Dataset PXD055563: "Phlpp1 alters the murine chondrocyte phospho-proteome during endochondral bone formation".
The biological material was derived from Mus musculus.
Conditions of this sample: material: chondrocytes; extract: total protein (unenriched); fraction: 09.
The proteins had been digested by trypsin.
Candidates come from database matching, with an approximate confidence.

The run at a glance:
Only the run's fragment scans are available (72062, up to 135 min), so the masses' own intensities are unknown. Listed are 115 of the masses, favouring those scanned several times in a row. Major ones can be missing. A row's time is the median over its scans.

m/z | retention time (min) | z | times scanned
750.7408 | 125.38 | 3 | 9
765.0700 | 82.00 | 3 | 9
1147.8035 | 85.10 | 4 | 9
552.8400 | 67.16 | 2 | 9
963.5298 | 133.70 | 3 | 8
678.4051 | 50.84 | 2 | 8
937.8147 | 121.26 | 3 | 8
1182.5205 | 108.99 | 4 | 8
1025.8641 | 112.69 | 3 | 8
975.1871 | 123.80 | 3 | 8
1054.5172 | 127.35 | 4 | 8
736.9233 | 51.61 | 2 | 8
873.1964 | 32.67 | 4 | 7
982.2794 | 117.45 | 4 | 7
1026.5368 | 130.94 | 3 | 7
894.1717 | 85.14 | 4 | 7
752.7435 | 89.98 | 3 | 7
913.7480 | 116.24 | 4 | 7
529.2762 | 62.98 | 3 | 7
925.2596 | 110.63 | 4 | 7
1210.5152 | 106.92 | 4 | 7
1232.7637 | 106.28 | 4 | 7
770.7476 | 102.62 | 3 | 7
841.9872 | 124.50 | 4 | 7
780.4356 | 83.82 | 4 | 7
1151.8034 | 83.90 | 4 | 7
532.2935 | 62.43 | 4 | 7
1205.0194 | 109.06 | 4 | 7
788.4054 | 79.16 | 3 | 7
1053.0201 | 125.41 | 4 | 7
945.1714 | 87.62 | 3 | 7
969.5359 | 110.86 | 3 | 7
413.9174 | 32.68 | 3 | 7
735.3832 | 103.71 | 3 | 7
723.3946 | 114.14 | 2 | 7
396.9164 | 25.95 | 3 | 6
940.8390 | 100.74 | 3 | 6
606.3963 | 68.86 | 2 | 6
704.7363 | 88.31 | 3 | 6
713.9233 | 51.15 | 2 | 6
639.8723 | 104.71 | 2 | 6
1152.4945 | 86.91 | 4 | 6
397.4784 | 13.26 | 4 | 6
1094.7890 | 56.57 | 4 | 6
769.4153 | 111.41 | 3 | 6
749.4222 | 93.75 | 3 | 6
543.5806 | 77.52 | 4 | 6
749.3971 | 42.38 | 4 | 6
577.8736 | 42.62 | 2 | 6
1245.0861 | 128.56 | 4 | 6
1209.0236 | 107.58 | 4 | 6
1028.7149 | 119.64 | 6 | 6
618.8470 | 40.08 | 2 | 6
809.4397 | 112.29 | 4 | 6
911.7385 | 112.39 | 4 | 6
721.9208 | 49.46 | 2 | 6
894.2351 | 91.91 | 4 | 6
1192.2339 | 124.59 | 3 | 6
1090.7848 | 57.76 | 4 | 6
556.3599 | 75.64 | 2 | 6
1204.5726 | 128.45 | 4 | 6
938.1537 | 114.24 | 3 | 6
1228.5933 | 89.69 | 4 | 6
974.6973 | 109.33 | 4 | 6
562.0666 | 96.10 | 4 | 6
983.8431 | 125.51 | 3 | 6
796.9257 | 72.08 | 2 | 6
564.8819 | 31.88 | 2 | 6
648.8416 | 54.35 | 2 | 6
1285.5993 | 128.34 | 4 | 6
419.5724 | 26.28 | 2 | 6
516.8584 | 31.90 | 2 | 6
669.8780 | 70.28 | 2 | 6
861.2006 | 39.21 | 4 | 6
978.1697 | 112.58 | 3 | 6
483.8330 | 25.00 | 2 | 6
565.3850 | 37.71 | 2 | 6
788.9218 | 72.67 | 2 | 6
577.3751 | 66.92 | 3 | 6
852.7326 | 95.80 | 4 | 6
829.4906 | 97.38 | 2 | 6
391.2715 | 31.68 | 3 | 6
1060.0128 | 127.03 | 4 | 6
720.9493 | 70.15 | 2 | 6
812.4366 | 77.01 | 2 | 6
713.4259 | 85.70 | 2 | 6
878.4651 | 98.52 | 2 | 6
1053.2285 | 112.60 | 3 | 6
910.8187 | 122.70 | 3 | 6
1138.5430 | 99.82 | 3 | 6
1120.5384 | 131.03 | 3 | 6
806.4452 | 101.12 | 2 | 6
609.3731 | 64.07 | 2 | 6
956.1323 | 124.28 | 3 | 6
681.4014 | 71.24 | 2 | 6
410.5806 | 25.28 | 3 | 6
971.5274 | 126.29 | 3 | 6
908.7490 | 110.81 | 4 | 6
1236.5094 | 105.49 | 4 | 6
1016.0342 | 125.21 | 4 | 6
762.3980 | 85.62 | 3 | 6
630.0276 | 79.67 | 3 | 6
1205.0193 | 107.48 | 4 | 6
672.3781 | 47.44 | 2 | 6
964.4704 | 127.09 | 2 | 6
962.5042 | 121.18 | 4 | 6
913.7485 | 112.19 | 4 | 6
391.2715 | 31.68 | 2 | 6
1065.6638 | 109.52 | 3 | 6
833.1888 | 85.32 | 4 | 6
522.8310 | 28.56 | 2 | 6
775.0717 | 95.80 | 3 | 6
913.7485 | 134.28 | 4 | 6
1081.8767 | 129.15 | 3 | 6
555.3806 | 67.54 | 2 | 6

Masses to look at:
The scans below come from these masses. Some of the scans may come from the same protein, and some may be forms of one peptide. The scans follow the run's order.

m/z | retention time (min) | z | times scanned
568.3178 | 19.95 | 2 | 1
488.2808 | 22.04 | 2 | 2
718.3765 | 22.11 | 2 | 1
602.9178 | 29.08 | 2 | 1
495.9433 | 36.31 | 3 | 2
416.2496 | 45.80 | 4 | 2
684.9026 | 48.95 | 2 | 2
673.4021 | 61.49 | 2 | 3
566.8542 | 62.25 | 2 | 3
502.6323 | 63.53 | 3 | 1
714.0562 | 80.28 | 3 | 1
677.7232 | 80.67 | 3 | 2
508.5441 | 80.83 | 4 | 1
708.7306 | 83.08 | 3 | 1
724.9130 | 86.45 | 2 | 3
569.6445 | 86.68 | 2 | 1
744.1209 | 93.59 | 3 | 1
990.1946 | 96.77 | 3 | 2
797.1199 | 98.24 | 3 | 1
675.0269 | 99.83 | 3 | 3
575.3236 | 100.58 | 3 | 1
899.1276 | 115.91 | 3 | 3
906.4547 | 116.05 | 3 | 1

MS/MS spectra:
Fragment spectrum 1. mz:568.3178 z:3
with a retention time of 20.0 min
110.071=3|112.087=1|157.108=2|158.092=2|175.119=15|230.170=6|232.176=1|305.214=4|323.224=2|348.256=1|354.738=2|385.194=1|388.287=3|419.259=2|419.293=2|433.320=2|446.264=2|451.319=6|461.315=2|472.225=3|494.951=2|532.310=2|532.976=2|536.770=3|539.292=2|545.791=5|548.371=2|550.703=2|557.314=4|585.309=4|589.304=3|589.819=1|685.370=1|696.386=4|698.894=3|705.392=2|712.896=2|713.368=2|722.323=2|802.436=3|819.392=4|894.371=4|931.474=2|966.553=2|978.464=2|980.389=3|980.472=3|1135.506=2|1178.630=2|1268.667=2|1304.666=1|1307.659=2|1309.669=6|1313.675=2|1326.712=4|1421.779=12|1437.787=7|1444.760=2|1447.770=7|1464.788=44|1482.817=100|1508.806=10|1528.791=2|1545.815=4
Best match: [TMTpro]-RM[Oxidation]EEETK[TMTpro]R
Certainty: fairly confident
Assignments: 175.119 [y1+], 305.214 [intact tag], 802.436 [b4-CH4SO+], 966.553 [y5+], 354.738 [y3++], 539.292 [y6-H2O++], 419.259 [y4++], 461.315 [b1+], 158.092 [y1-NH3+], 157.108 [y1-H2O+], 433.320 [a1+], 1178.630 [y7-CH4SO+], 931.474 [b5-CH4SO+], 112.087 [imm(R-NH3)]

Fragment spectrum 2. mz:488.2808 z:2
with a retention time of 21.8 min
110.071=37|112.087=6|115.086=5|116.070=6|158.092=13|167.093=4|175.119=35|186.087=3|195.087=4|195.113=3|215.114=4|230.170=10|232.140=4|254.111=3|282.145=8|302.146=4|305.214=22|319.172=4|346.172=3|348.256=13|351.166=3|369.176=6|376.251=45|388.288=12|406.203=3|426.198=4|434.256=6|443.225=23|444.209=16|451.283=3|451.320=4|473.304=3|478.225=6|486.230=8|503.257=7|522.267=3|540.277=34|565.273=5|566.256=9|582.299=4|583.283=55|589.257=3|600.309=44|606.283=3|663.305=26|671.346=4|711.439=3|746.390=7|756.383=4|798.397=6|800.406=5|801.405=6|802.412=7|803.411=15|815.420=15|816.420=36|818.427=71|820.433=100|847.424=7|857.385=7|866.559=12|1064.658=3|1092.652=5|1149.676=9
Best match: [TMTpro]-APPSSGR
Certainty: confident
Assignments: 583.283 [y6-NH3+], 376.251 [b1+], 600.309 [y6+], 175.119 [y1+], 305.214 [intact tag], 158.092 [y1-NH3+], 348.256 [a1+], 282.145 [int. PPS], 486.230 [y5-NH3+], 503.257 [y5+], 369.176 [int. PPSS], 112.087 [imm(R-NH3)], 302.146 [y3-NH3+], 319.172 [y3+], 582.299 [y6-H2O+], 215.114 [y2-NH3+], 426.198 [int. PPSSG], 232.140 [y2+], 406.203 [y4+], 473.304 [b2+]

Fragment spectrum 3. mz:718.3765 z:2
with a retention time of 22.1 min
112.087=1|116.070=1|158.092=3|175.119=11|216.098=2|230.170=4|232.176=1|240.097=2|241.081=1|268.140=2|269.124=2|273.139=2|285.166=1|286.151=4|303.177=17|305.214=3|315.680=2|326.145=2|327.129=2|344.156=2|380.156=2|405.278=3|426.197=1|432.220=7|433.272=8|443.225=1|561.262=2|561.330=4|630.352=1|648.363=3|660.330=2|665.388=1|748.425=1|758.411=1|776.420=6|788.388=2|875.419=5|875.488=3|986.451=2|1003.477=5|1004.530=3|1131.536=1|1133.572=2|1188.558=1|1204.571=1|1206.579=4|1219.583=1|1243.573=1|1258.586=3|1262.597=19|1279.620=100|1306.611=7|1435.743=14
Best match: [TMTpro]-QQSQVEEQR
Certainty: confident
Assignments: 303.177 [y2+], 1435.743 [precursor+], 175.119 [y1+], 433.272 [b1+], 432.220 [y3+], 776.420 [b4+], 1003.477 [y8+], 875.419 [y7+], 561.330 [b2+], 286.151 [y2-NH3+], 305.214 [intact tag], 1004.530 [b6+], 158.092 [y1-NH3+], 648.363 [b3+], 875.488 [b5+], 405.278 [a1+], 788.388 [y6+], 660.330 [y5+], 561.262 [y4+], 986.451 [y8-NH3+], 344.156 [int. QSQ], 326.145 [int. QSQ-H2O], 1133.572 [b7+], 758.411 [b4-H2O+], 112.087 [imm(R-NH3)], 748.425 [a4+], 285.166 [y2-H2O+], 630.352 [b3-H2O+], 443.225 [int. QSQV]

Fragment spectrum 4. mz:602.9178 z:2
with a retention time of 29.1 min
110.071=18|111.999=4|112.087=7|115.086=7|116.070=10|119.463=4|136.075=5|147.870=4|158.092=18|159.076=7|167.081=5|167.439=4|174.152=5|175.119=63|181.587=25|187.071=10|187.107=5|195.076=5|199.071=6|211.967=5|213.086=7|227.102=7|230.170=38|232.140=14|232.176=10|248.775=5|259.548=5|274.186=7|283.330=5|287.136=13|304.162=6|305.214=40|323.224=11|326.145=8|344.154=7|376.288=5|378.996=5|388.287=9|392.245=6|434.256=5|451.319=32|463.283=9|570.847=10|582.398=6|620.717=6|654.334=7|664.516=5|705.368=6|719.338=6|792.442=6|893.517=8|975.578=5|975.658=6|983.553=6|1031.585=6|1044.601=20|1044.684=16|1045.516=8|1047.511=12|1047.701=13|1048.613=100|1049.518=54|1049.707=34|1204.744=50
Best match: no peptide assigned

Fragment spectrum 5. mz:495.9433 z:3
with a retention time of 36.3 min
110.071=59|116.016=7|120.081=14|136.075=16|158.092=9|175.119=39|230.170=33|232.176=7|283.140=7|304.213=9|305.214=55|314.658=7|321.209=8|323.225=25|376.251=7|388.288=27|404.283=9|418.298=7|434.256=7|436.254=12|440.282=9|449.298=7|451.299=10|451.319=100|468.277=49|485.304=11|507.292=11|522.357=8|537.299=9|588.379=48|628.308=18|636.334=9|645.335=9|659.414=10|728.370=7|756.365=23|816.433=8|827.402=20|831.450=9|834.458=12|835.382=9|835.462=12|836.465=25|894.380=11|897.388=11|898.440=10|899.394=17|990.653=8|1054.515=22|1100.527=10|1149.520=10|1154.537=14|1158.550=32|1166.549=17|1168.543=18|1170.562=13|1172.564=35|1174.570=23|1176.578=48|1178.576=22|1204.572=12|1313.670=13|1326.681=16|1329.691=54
Best match: [TMTpro]-YC[Carbamidomethyl]QAAHK[TMTpro]
Certainty: confident
Assignments: 451.319 [y1+], 110.071 [imm(H)], 305.214 [intact tag], 468.277 [b1+], 588.379 [y2+], 756.365 [b3+], 827.402 [b4+], 628.308 [b2+], 136.075 [imm(Y)], 659.414 [y3+], 898.440 [b5+], 440.282 [a1+], 728.370 [a3+]

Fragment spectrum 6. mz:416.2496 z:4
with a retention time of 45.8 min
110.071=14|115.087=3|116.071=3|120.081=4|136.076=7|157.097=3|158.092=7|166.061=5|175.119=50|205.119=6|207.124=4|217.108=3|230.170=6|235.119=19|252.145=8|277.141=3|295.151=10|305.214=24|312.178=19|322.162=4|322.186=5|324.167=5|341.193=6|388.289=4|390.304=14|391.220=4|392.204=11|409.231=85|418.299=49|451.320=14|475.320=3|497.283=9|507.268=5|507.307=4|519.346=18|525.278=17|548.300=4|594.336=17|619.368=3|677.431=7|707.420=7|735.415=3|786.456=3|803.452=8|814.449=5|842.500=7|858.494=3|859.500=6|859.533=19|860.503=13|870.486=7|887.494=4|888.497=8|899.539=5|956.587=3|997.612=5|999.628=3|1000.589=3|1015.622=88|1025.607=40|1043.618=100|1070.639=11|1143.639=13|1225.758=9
Best match: [TMTpro]-LTPSRPSPLPHR
Certainty: confident
Assignments: 1043.618 [b7+], 1015.622 [a7+], 409.231 [y3+], 175.119 [y1+], 418.299 [b1+], 1025.607 [b7-H2O+], 305.214 [intact tag], 859.533 [b5+], 235.119 [int. PH], 312.178 [y2+], 519.346 [b2+], 525.278 [int. PSRPS], 390.304 [a1+], 110.071 [imm(H)], 1143.639 [y10+], 392.204 [y3-NH3+], 295.151 [y2-NH3+], 803.452 [y7+], 158.092 [y1-NH3+], 842.500 [b5-NH3+], 205.119 [y3++], 341.193 [int. PSR], 207.124 [int. PH-CO], 391.220 [y3-H2O+], 956.587 [b6+], 619.368 [y5+]

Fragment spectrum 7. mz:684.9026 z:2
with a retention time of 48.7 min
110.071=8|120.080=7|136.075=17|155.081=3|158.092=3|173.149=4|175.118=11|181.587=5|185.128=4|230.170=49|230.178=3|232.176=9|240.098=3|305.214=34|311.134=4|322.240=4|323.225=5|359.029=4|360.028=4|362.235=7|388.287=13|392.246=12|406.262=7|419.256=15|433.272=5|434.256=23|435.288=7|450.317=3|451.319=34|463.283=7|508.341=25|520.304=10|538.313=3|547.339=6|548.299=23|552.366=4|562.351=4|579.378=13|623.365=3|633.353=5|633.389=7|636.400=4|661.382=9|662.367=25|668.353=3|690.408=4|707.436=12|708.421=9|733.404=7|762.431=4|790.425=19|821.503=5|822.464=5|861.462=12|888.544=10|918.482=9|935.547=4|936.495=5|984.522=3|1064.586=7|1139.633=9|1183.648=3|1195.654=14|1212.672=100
Best match: [TMTpro]-EIDAQGK[TMTpro]
Certainty: confident
Assignments: 305.214 [intact tag], 451.319 [y1+], 662.367 [b3+], 508.341 [y2+], 434.256 [b1+], 707.436 [y4+], 861.462 [b5+], 918.482 [b6+], 406.262 [a1+], 733.404 [b4+], 547.339 [b2+], 822.464 [y5+], 935.547 [y6+], 690.408 [y4-NH3+], 636.400 [y3+]

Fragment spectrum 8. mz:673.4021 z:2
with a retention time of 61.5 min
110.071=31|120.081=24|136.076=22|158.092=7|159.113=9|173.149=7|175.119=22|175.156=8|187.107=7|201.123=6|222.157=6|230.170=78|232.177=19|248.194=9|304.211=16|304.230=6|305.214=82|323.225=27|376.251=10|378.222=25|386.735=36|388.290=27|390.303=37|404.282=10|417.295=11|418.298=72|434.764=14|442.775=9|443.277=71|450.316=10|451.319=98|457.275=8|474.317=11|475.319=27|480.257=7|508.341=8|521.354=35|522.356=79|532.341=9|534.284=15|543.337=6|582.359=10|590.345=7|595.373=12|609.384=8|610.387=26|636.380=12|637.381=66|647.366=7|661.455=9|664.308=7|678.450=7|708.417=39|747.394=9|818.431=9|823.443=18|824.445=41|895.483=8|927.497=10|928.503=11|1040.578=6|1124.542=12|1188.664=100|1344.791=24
Best match: [TMTpro]-LGGEYAK[TMTpro]
Certainty: fairly confident
Assignments: 451.319 [y1+], 305.214 [intact tag], 522.356 [y2+], 418.298 [b1+], 824.445 [b5+], 390.303 [a1+], 475.319 [b2+], 136.076 [imm(Y)], 928.503 [y6+], 532.341 [b3+], 895.483 [b6+]

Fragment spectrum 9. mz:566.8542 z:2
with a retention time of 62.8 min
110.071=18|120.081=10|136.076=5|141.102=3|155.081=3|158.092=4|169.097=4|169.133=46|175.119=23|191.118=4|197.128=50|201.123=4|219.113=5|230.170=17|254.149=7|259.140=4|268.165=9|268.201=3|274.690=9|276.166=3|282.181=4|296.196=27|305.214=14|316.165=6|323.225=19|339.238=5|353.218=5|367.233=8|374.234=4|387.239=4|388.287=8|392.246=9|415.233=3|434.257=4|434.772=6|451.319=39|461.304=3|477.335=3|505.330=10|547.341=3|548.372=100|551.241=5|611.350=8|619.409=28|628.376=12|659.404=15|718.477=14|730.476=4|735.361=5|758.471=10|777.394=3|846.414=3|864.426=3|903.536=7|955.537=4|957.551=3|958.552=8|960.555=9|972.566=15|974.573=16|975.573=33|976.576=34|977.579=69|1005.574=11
Best match: [TMTpro]-SLPGVVTR
Certainty: fairly confident
Assignments: 175.119 [y1+], 659.404 [b4+], 305.214 [intact tag], 628.376 [y6+], 505.330 [b2+], 758.471 [b5+], 392.246 [b1+], 611.350 [y6-NH3+], 158.092 [y1-NH3+], 259.140 [y2-NH3+], 730.476 [a5+], 276.166 [y2+], 477.335 [a2+]

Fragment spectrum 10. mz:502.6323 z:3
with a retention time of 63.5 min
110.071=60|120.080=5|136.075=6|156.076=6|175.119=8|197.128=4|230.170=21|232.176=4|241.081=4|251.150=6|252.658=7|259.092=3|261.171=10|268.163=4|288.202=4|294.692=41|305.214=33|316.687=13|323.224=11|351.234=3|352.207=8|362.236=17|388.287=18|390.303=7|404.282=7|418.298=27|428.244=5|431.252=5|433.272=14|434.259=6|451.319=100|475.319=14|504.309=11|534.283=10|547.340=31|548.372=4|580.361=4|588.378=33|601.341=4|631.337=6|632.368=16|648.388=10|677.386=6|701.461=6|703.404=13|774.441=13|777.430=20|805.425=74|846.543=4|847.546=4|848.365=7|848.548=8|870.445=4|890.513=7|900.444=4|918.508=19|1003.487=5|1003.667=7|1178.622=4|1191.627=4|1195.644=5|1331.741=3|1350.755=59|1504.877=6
Best match: [TMTpro]-LEEELHK[TMTpro]
Certainty: fairly confident
Assignments: 451.319 [y1+], 805.425 [b4+], 110.071 [imm(H)], 294.692 [y2++], 588.378 [y2+], 305.214 [intact tag], 547.340 [b2+], 418.298 [b1+], 777.430 [a4+], 918.508 [b5+], 648.388 [a3+], 390.303 [a1+], 890.513 [a5+], 701.461 [y3+], 251.150 [int. LH], 241.081 [int. EE-H2O], 259.092 [int. EE], 351.234 [y3++]

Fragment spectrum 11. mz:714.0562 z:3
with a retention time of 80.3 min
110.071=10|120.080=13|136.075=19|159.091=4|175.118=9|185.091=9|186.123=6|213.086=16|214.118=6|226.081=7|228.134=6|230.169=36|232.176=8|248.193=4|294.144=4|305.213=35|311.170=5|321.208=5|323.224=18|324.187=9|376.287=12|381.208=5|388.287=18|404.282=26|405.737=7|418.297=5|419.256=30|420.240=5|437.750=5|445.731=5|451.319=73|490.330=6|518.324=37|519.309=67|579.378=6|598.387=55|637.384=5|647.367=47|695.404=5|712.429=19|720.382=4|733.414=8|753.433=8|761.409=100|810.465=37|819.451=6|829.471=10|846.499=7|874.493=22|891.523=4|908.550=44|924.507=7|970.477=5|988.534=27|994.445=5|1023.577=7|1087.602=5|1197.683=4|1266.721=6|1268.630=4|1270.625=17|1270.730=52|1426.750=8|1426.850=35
Best match: [TMTpro]-NVENINVENPDFK[TMTpro]
Certainty: confident
Assignments: 761.409 [b4+], 451.319 [y1+], 598.387 [y2+], 647.367 [b3+], 518.324 [b2+], 810.465 [y4+], 305.213 [intact tag], 419.256 [b1+], 988.534 [b6+], 874.493 [b5+], 213.086 [int. PD], 120.080 [imm(F)], 185.091 [int. PD-CO], 733.414 [a4+], 405.737 [y4++], 846.499 [a5+], 924.507 [y5+], 214.118 [int. NV], 228.134 [int. NI], 186.123 [int. NV-CO], 490.330 [a2+], 1087.602 [b7+], 695.404 [y3-H2O+]
Probable co-eluting peptide: [TMTpro]-VDPVNFK[TMTpro], charge 2, m/z 713.93; its peaks: 519.309 [b2+], 712.429 [y3+], 829.471 [b5+], 908.550 [y5+], 1023.577 [y6+]

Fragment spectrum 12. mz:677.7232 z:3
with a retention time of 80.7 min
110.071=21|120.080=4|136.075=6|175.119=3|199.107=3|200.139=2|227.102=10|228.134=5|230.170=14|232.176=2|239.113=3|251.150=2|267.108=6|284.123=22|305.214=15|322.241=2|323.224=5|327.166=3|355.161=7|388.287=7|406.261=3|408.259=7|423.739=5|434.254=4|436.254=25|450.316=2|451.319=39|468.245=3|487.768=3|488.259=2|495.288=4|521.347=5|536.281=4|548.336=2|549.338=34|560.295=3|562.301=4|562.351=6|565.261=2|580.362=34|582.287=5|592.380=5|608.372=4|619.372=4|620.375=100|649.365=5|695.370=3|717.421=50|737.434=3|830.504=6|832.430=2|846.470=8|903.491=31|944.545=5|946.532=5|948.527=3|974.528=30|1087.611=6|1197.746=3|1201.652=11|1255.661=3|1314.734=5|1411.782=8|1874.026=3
Best match: [TMTpro]-MLAPEGALNIHEK[TMTpro]
Certainty: confident
Assignments: 620.375 [b3+], 717.421 [b4+], 451.319 [y1+], 549.338 [b2+], 580.362 [y2+], 903.491 [b6+], 974.528 [b7+], 436.254 [b1+], 284.123 [int. PEG], 110.071 [imm(H)], 305.214 [intact tag], 1201.652 [b9+], 227.102 [int. PE], 1411.782 [y10+], 846.470 [b5+], 355.161 [int. APEG], 408.259 [a1+], 1087.611 [b8+], 830.504 [y4+], 562.351 [y2-H2O+], 267.108 [int. HE], 1314.734 [b10+], 944.545 [y5+], 946.532 [a7+], 582.287 [int. PEGALN], 521.347 [a2+], 592.380 [a3+], 228.134 [int. LN], 468.245 [int. PEGAL], 199.107 [int. PE-CO], 239.113 [int. HE-CO], 251.150 [int. IH], 200.139 [int. LN-CO]

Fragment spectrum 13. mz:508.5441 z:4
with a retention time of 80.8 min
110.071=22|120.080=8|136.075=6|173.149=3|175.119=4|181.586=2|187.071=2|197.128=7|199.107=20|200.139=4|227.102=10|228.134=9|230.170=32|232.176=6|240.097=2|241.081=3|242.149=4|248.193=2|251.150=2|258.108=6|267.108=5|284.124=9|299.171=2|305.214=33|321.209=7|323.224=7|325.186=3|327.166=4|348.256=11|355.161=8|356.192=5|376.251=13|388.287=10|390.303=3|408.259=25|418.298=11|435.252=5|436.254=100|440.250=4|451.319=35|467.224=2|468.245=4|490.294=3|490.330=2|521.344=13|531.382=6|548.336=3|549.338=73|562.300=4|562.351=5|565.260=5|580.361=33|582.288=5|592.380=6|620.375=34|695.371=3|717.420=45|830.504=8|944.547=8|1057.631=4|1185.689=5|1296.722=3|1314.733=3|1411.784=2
Same neutral mass as scan 12, in a different charge state and at about the same time. The peaks in common include that scan's b2+, b3+, b10+, y1+, y2+, y4+, y5+ and y10+.
Best match: [TMTpro]-MLAPEGALNIHEK[TMTpro]
Certainty: confident
Assignments: 436.254 [b1+], 549.338 [b2+], 451.319 [y1+], 620.375 [b3+], 580.361 [y2+], 305.214 [intact tag], 408.259 [a1+], 110.071 [imm(H)], 199.107 [int. PE-CO], 521.344 [a2+], 227.102 [int. PE], 228.134 [int. LN], 284.124 [int. PEG], 355.161 [int. APEG], 944.547 [y5+], 830.504 [y4+], 592.380 [a3+], 258.108 [int. EGA], 1185.689 [y8+], 562.351 [y2-H2O+], 267.108 [int. HE], 582.288 [int. PEGALN], 356.192 [int. GALN], 200.139 [int. LN-CO], 1057.631 [y6+], 242.149 [int. GAL], 468.245 [int. PEGAL], 1296.722 [b10-H2O+], 1314.733 [b10+], 251.150 [int. IH], 187.071 [int. EG], 1411.784 [y10+], 299.171 [int. ALN], 240.097 [int. EGA-H2O]

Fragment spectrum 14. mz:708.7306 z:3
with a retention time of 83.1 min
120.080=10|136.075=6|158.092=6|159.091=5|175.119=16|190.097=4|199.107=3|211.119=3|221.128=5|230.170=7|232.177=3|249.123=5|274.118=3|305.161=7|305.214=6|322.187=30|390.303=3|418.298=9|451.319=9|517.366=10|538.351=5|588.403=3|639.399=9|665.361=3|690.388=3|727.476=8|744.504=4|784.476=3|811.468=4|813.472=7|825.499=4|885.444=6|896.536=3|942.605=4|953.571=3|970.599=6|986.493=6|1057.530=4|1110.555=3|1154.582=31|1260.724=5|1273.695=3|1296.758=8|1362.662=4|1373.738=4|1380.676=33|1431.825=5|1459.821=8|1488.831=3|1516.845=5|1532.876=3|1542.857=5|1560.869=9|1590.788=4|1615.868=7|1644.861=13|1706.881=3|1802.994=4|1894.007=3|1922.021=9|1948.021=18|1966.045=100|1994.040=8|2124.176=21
Best match: none found

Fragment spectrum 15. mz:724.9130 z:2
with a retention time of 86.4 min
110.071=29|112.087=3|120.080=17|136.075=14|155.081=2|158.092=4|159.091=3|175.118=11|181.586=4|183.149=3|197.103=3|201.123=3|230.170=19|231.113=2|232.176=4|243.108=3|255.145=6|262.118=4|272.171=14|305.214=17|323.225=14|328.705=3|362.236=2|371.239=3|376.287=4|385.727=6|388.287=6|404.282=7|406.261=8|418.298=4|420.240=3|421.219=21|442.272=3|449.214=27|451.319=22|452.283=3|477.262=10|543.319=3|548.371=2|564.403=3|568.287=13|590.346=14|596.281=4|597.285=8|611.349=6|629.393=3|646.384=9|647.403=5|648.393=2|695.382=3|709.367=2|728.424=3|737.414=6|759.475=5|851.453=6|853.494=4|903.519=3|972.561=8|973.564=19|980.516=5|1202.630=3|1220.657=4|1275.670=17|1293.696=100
Best match: [TMTpro]-GDIFNQVVPR
Certainty: confident
Assignments: 305.214 [intact tag], 120.080 [imm(F)], 272.171 [y2+], 590.346 [b3+], 175.118 [y1+], 477.262 [b2+], 972.561 [y8+], 737.414 [b4+], 255.145 [y2-NH3+], 851.453 [b5+], 158.092 [y1-NH3+], 371.239 [y3+], 695.382 [y6-NH3+], 112.087 [imm(R-NH3)], 362.236 [b1+]

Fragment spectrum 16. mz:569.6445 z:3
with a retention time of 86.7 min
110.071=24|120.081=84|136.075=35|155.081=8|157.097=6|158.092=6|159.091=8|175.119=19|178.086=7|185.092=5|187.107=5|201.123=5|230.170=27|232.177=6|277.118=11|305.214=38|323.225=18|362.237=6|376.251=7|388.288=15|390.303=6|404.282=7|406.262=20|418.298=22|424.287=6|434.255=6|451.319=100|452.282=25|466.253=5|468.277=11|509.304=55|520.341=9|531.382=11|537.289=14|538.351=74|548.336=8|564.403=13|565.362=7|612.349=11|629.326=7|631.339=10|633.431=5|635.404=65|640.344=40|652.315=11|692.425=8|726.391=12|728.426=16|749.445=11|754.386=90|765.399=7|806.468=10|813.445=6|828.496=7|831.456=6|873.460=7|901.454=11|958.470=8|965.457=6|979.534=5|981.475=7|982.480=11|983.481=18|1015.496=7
Best match: [TMTpro]-FGMNFGGGPSK[TMTpro]
Certainty: confident
Assignments: 451.319 [y1+], 754.386 [b4+], 120.081 [imm(F)], 538.351 [y2+], 635.404 [y3+], 509.304 [b2+], 640.344 [b3+], 305.214 [intact tag], 452.282 [b1+], 726.391 [a4+], 901.454 [b5+], 612.349 [a3+], 749.445 [y5+], 806.468 [y6+], 520.341 [y2-H2O+], 958.470 [b6+], 692.425 [y4+], 155.081 [int. GP], 873.460 [a5+], 1015.496 [b7+], 157.097 [int. PS-CO], 424.287 [a1+], 185.092 [int. PS]

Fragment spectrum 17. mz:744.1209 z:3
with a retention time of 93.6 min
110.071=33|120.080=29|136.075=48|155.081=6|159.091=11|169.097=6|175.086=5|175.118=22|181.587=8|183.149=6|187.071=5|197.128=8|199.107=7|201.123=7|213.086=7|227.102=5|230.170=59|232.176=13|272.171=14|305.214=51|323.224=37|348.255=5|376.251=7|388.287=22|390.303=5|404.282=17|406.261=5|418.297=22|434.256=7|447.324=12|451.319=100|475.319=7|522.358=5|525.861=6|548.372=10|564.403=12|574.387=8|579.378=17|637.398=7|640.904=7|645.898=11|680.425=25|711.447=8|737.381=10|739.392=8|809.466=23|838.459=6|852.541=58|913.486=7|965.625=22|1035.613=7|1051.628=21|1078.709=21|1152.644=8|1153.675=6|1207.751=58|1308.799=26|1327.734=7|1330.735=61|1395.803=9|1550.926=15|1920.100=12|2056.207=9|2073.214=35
Best match: [TMTpro]-K[TMTpro]DLLETIETQK[TMTpro]
Certainty: confident
Assignments: 451.319 [y1+], 1207.751 [b5+], 852.541 [b2+], 305.214 [intact tag], 1308.799 [b6+], 680.425 [y3+], 809.466 [y4+], 965.625 [b3+], 1078.709 [b4+], 579.378 [y2+], 1550.926 [b8+], 645.898 [b6-H2O++], 711.447 [b7++], 1152.644 [y7+]

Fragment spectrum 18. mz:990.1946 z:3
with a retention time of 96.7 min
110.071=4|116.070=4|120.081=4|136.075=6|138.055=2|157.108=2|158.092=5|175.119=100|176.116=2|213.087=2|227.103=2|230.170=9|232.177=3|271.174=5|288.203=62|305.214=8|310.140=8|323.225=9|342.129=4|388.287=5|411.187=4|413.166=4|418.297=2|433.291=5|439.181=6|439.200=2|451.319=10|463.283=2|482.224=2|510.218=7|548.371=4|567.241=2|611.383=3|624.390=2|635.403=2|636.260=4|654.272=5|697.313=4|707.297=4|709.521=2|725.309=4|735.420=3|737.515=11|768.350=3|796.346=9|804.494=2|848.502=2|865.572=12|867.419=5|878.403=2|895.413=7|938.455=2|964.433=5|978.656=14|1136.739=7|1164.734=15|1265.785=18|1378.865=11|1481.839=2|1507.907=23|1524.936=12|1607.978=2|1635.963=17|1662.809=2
Best match: [TMTpro]-K[TMTpro]QIWTLEQPPDEAGSAAVC[Trioxidation]LR
Certainty: fairly confident
Assignments: 175.119 [y1+], 288.203 [y2+], 1507.907 [b7+], 1265.785 [b5+], 1635.963 [b8+], 1164.734 [b4+], 978.656 [b3+], 865.572 [b2+], 1378.865 [b6+], 737.515 [b1+], 310.140 [int. PPD], 305.214 [intact tag], 510.218 [int. PPDEA], 1136.739 [a4+], 439.181 [int. PPDE], 158.092 [y1-NH3+], 433.291 [b2++], 271.174 [y2-NH3+], 342.129 [int. PDE], 413.166 [int. PDEA], 567.241 [int. PPDEAG], 157.108 [y1-H2O+], 1607.978 [a8+], 439.200 [y3+], 624.390 [b5-H2O++], 878.403 [y9-NH3+], 213.087 [int. PD], 709.521 [a1+]

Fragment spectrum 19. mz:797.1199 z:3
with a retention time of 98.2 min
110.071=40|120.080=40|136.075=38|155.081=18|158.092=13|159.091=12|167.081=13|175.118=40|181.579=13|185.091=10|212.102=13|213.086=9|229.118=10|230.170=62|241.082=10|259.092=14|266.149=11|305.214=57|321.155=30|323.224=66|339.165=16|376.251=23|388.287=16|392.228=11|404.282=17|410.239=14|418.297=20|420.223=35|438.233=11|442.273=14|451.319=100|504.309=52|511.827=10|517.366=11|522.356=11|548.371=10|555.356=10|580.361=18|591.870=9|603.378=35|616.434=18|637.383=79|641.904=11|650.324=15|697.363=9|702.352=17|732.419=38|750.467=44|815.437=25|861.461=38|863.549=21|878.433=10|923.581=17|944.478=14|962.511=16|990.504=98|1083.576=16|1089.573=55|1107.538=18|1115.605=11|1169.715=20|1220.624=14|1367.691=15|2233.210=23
Best match: [TMTpro]-AQVEEEVPGPSVILGEK[TMTpro]
Certainty: confident
Assignments: 451.319 [y1+], 990.504 [b6+], 637.383 [y3+], 305.214 [intact tag], 1089.573 [b7+], 504.309 [b2+], 750.467 [y4+], 861.461 [b5+], 732.419 [b4+], 603.378 [b3+], 376.251 [b1+], 863.549 [y5+], 580.361 [y2+], 962.511 [a6+], 339.165 [int. PGPS], 438.233 [int. PGPSV]

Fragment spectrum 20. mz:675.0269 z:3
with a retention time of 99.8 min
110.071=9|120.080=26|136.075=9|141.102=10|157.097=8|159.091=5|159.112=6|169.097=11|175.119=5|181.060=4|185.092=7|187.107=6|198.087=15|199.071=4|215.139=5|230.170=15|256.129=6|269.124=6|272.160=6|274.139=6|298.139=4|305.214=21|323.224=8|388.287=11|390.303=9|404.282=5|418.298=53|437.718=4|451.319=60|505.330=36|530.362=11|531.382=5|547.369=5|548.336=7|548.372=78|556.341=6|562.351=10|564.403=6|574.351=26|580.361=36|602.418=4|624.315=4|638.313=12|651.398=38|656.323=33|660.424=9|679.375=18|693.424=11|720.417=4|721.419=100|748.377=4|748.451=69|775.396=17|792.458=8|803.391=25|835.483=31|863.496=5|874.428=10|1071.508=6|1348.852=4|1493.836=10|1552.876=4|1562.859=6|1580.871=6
Best match: [TMTpro]-LSC[Trioxidation]FAQSVSPAEK[TMTpro]
Certainty: fairly confident
Assignments: 748.451 [y4+], 451.319 [y1+], 418.298 [b1+], 651.398 [y3+], 505.330 [b2+], 580.361 [y2+], 656.323 [b3+], 835.483 [y5+], 120.080 [imm(F)], 803.391 [b4+], 305.214 [intact tag], 775.396 [a4+], 638.313 [b3-H2O+], 169.097 [int. PA], 141.102 [int. PA-CO], 562.351 [y2-H2O+], 874.428 [b5+], 390.303 [a1+], 157.097 [int. SP-CO], 185.092 [int. SP], 187.107 [int. SV], 1071.508 [b7-H2O+], 256.129 [int. SPA], 274.139 [int. SVS], 159.112 [int. SV-CO], 298.139 [int. PAE]

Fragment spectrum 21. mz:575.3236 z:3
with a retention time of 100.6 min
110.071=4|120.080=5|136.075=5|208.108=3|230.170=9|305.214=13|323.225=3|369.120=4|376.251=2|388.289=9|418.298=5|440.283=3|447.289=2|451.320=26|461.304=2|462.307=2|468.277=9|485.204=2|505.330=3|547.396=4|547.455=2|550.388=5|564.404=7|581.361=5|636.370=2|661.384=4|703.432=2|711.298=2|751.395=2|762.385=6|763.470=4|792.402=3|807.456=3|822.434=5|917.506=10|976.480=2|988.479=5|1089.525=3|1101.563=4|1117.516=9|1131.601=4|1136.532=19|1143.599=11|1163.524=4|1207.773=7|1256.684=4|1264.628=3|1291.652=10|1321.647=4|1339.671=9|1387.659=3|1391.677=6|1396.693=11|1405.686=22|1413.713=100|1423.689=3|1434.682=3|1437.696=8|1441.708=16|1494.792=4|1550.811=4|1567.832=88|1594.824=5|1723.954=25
Best match: [TMTpro]-YLPELMAEK[TMTpro] and a sodium ion in place of a proton (+21.982 Da), position not fixed by the fragments
Certainty: doubtful
Assignments: 451.320 [y1+], 1723.954 [precursor+], 305.214 [intact tag], 1143.599 [y7+], 917.506 [y5+], 468.277 [b1+], 581.361 [b2+], 136.075 [imm(Y)], 1256.684 [y8+], 440.283 [a1+], 807.456 [b4+]

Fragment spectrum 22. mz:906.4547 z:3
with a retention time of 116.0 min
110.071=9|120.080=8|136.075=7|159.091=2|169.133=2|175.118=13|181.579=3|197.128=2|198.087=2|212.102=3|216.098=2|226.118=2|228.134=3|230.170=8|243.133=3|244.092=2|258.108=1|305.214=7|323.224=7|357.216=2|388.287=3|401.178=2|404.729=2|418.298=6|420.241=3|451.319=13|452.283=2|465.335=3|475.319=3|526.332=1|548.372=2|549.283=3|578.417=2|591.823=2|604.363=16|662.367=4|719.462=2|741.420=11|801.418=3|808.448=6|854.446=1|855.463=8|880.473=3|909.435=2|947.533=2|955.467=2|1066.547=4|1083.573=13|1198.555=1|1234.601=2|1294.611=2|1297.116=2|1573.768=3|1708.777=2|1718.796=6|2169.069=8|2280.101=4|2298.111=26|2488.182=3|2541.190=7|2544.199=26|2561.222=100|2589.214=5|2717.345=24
Best match: [TMTpro]-DELFALEQSC[Carbamidomethyl]AQVVLQAANER + a sodium ion in place of a proton (+21.982 Da) (site open)
Certainty: tentative
Assignments: 2298.111 [y20+], 2717.345 [precursor+], 175.118 [y1+], 120.080 [imm(F)], 2169.069 [y19+], 305.214 [intact tag], 1718.796 [b12+], 662.367 [b3+], 2280.101 [y20-H2O+], 880.473 [b5+], 1573.768 [y14+], 549.283 [b2+], 420.241 [b1+], 801.418 [y7+], 401.178 [y3-NH3+]

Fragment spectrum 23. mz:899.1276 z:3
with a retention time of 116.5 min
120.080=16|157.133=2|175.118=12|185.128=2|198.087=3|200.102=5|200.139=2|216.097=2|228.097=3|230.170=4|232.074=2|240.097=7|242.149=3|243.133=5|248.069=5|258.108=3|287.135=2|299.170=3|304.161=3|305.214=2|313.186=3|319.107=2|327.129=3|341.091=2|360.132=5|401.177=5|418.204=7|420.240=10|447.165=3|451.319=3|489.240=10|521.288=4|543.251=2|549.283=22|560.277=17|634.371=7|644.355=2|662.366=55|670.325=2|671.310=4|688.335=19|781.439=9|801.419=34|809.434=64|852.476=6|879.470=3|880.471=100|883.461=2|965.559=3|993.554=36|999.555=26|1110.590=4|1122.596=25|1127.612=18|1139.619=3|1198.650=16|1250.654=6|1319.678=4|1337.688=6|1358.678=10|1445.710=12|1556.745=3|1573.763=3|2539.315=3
Best match: [TMTpro]-DELFALEQSC[Carbamidomethyl]AQVVLQAANER
Certainty: confident
Assignments: 880.471 [b5+], 809.434 [b4+], 662.366 [b3+], 993.554 [b6+], 801.419 [y7+], 999.555 [y9+], 1122.596 [b7+], 549.283 [b2+], 688.335 [y6+], 1127.612 [y10+], 560.277 [y5+], 120.080 [imm(F)], 1198.650 [y11+], 175.118 [y1+], 1445.710 [y13+], 1358.678 [y12+], 489.240 [y4+], 420.240 [b1+], 781.439 [a4+], 418.204 [y3+], 240.097 [int. EQ-H2O], 634.371 [a3+], 1337.688 [b9+], 852.476 [a5+], 1250.654 [b8+], 200.102 [int. AQ], 401.177 [y3-NH3+], 248.069 [int. SC[Carbamidomethyl]], 360.132 [int. C[Carbamidomethyl]AQ], 243.133 [int. EL], 671.310 [y6-NH3+], 1110.590 [y10-NH3+], 1319.678 [b9-H2O+], 521.288 [a2+], 1556.745 [y14-NH3+], 299.170 [int. AQV], 304.161 [y2+], 258.108 [int. EQ], 242.149 [int. LQ], 198.087 [int. QS-H2O], 965.559 [a6+], 313.186 [int. LQA], 1573.763 [y14+], 447.165 [int. QSC[Carbamidomethyl]A], 232.074 [int. C[Carbamidomethyl]A], 883.461 [y8-NH3+], 216.097 [int. QS], 157.133 [int. AL-CO], 319.107 [int. SC[Carbamidomethyl]A], 543.251 [y5-NH3+], 185.128 [int. AL], 287.135 [y2-NH3+], 644.355 [b3-H2O+], 305.214 [intact tag], 670.325 [y6-H2O+]

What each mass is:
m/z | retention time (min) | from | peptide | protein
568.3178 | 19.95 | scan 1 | [TMTpro]-RM[Oxidation]EEETK[TMTpro]R | Pitpna
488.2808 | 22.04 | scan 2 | [TMTpro]-APPSSGR | Sap18
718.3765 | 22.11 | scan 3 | [TMTpro]-QQSQVEEQR | Gcc1
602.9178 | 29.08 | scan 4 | unassigned | -
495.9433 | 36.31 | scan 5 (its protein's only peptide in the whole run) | [TMTpro]-YC[Carbamidomethyl]QAAHK[TMTpro] | Tbc1d24 (rests on one peptide)
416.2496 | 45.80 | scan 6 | [TMTpro]-LTPSRPSPLPHR | Khdrbs1
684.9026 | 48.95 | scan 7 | [TMTpro]-EIDAQGK[TMTpro] | Tomm70
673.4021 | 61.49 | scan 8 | [TMTpro]-LGGEYAK[TMTpro] | Sirt1
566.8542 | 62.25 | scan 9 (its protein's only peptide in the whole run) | [TMTpro]-SLPGVVTR | Idh3g (rests on one peptide)
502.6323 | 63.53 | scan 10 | [TMTpro]-LEEELHK[TMTpro] | Gcc1
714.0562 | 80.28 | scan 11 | [TMTpro]-NVENINVENPDFK[TMTpro] | Sirt1
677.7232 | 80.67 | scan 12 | [TMTpro]-MLAPEGALNIHEK[TMTpro] | Pitpna
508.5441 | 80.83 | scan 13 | [TMTpro]-MLAPEGALNIHEK[TMTpro] | Pitpna
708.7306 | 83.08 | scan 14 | unassigned | -
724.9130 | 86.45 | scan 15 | [TMTpro]-GDIFNQVVPR | Sirt1
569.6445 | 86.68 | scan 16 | [TMTpro]-FGMNFGGGPSK[TMTpro] | Gcc1
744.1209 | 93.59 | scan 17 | [TMTpro]-K[TMTpro]DLLETIETQK[TMTpro] | Gcc1
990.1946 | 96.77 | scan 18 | [TMTpro]-K[TMTpro]QIWTLEQPPDEAGSAAVC[Trioxidation]LR | Fscn1
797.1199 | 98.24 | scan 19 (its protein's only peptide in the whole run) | [TMTpro]-AQVEEEVPGPSVILGEK[TMTpro] | Mdc1 (rests on one peptide)
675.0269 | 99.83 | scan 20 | [TMTpro]-LSC[Trioxidation]FAQSVSPAEK[TMTpro] | Fscn1
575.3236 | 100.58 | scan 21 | [TMTpro]-YLPELMAEK[TMTpro] with a sodium ion in place of a proton (+21.982 Da) (unlocalised) (only a guess) | Khdrbs1 (or a close relative), if the peptide is right
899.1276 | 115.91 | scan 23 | [TMTpro]-DELFALEQSC[Carbamidomethyl]AQVVLQAANER | Fscn1
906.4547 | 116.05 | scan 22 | [TMTpro]-DELFALEQSC[Carbamidomethyl]AQVVLQAANER + a sodium ion in place of a proton (+21.982 Da) (site open) (only a guess) | Fscn1, if the peptide is right

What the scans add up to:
- Scans 1, 12 and 13: 2 peptides of Phosphatidylinositol transfer protein alpha isoform (Pitpna, P53810). These scans cover residues 75-87 and 246-253 of its 271 residues.
- Scans 3, 10, 16 and 17: 4 peptides of GRIP and coiled-coil domain-containing protein 1 (Gcc1, Q9D4H2). These scans cover residues 4-25, 354-362 and 581-587 of its 778 residues.
- Scans 8, 11 and 15: 3 peptides of NAD-dependent protein deacetylase sirtuin-1 (Sirt1, Q923E4). These scans cover residues 377-386, 485-491 and 579-591 of its 737 residues.
- Scans 18, 20 and 23: 3 peptides of Fascin (Fscn1, Q61553). These scans cover residues 43-63, 119-131 and 251-271 of its 493 residues. Scan 22 may belong here too.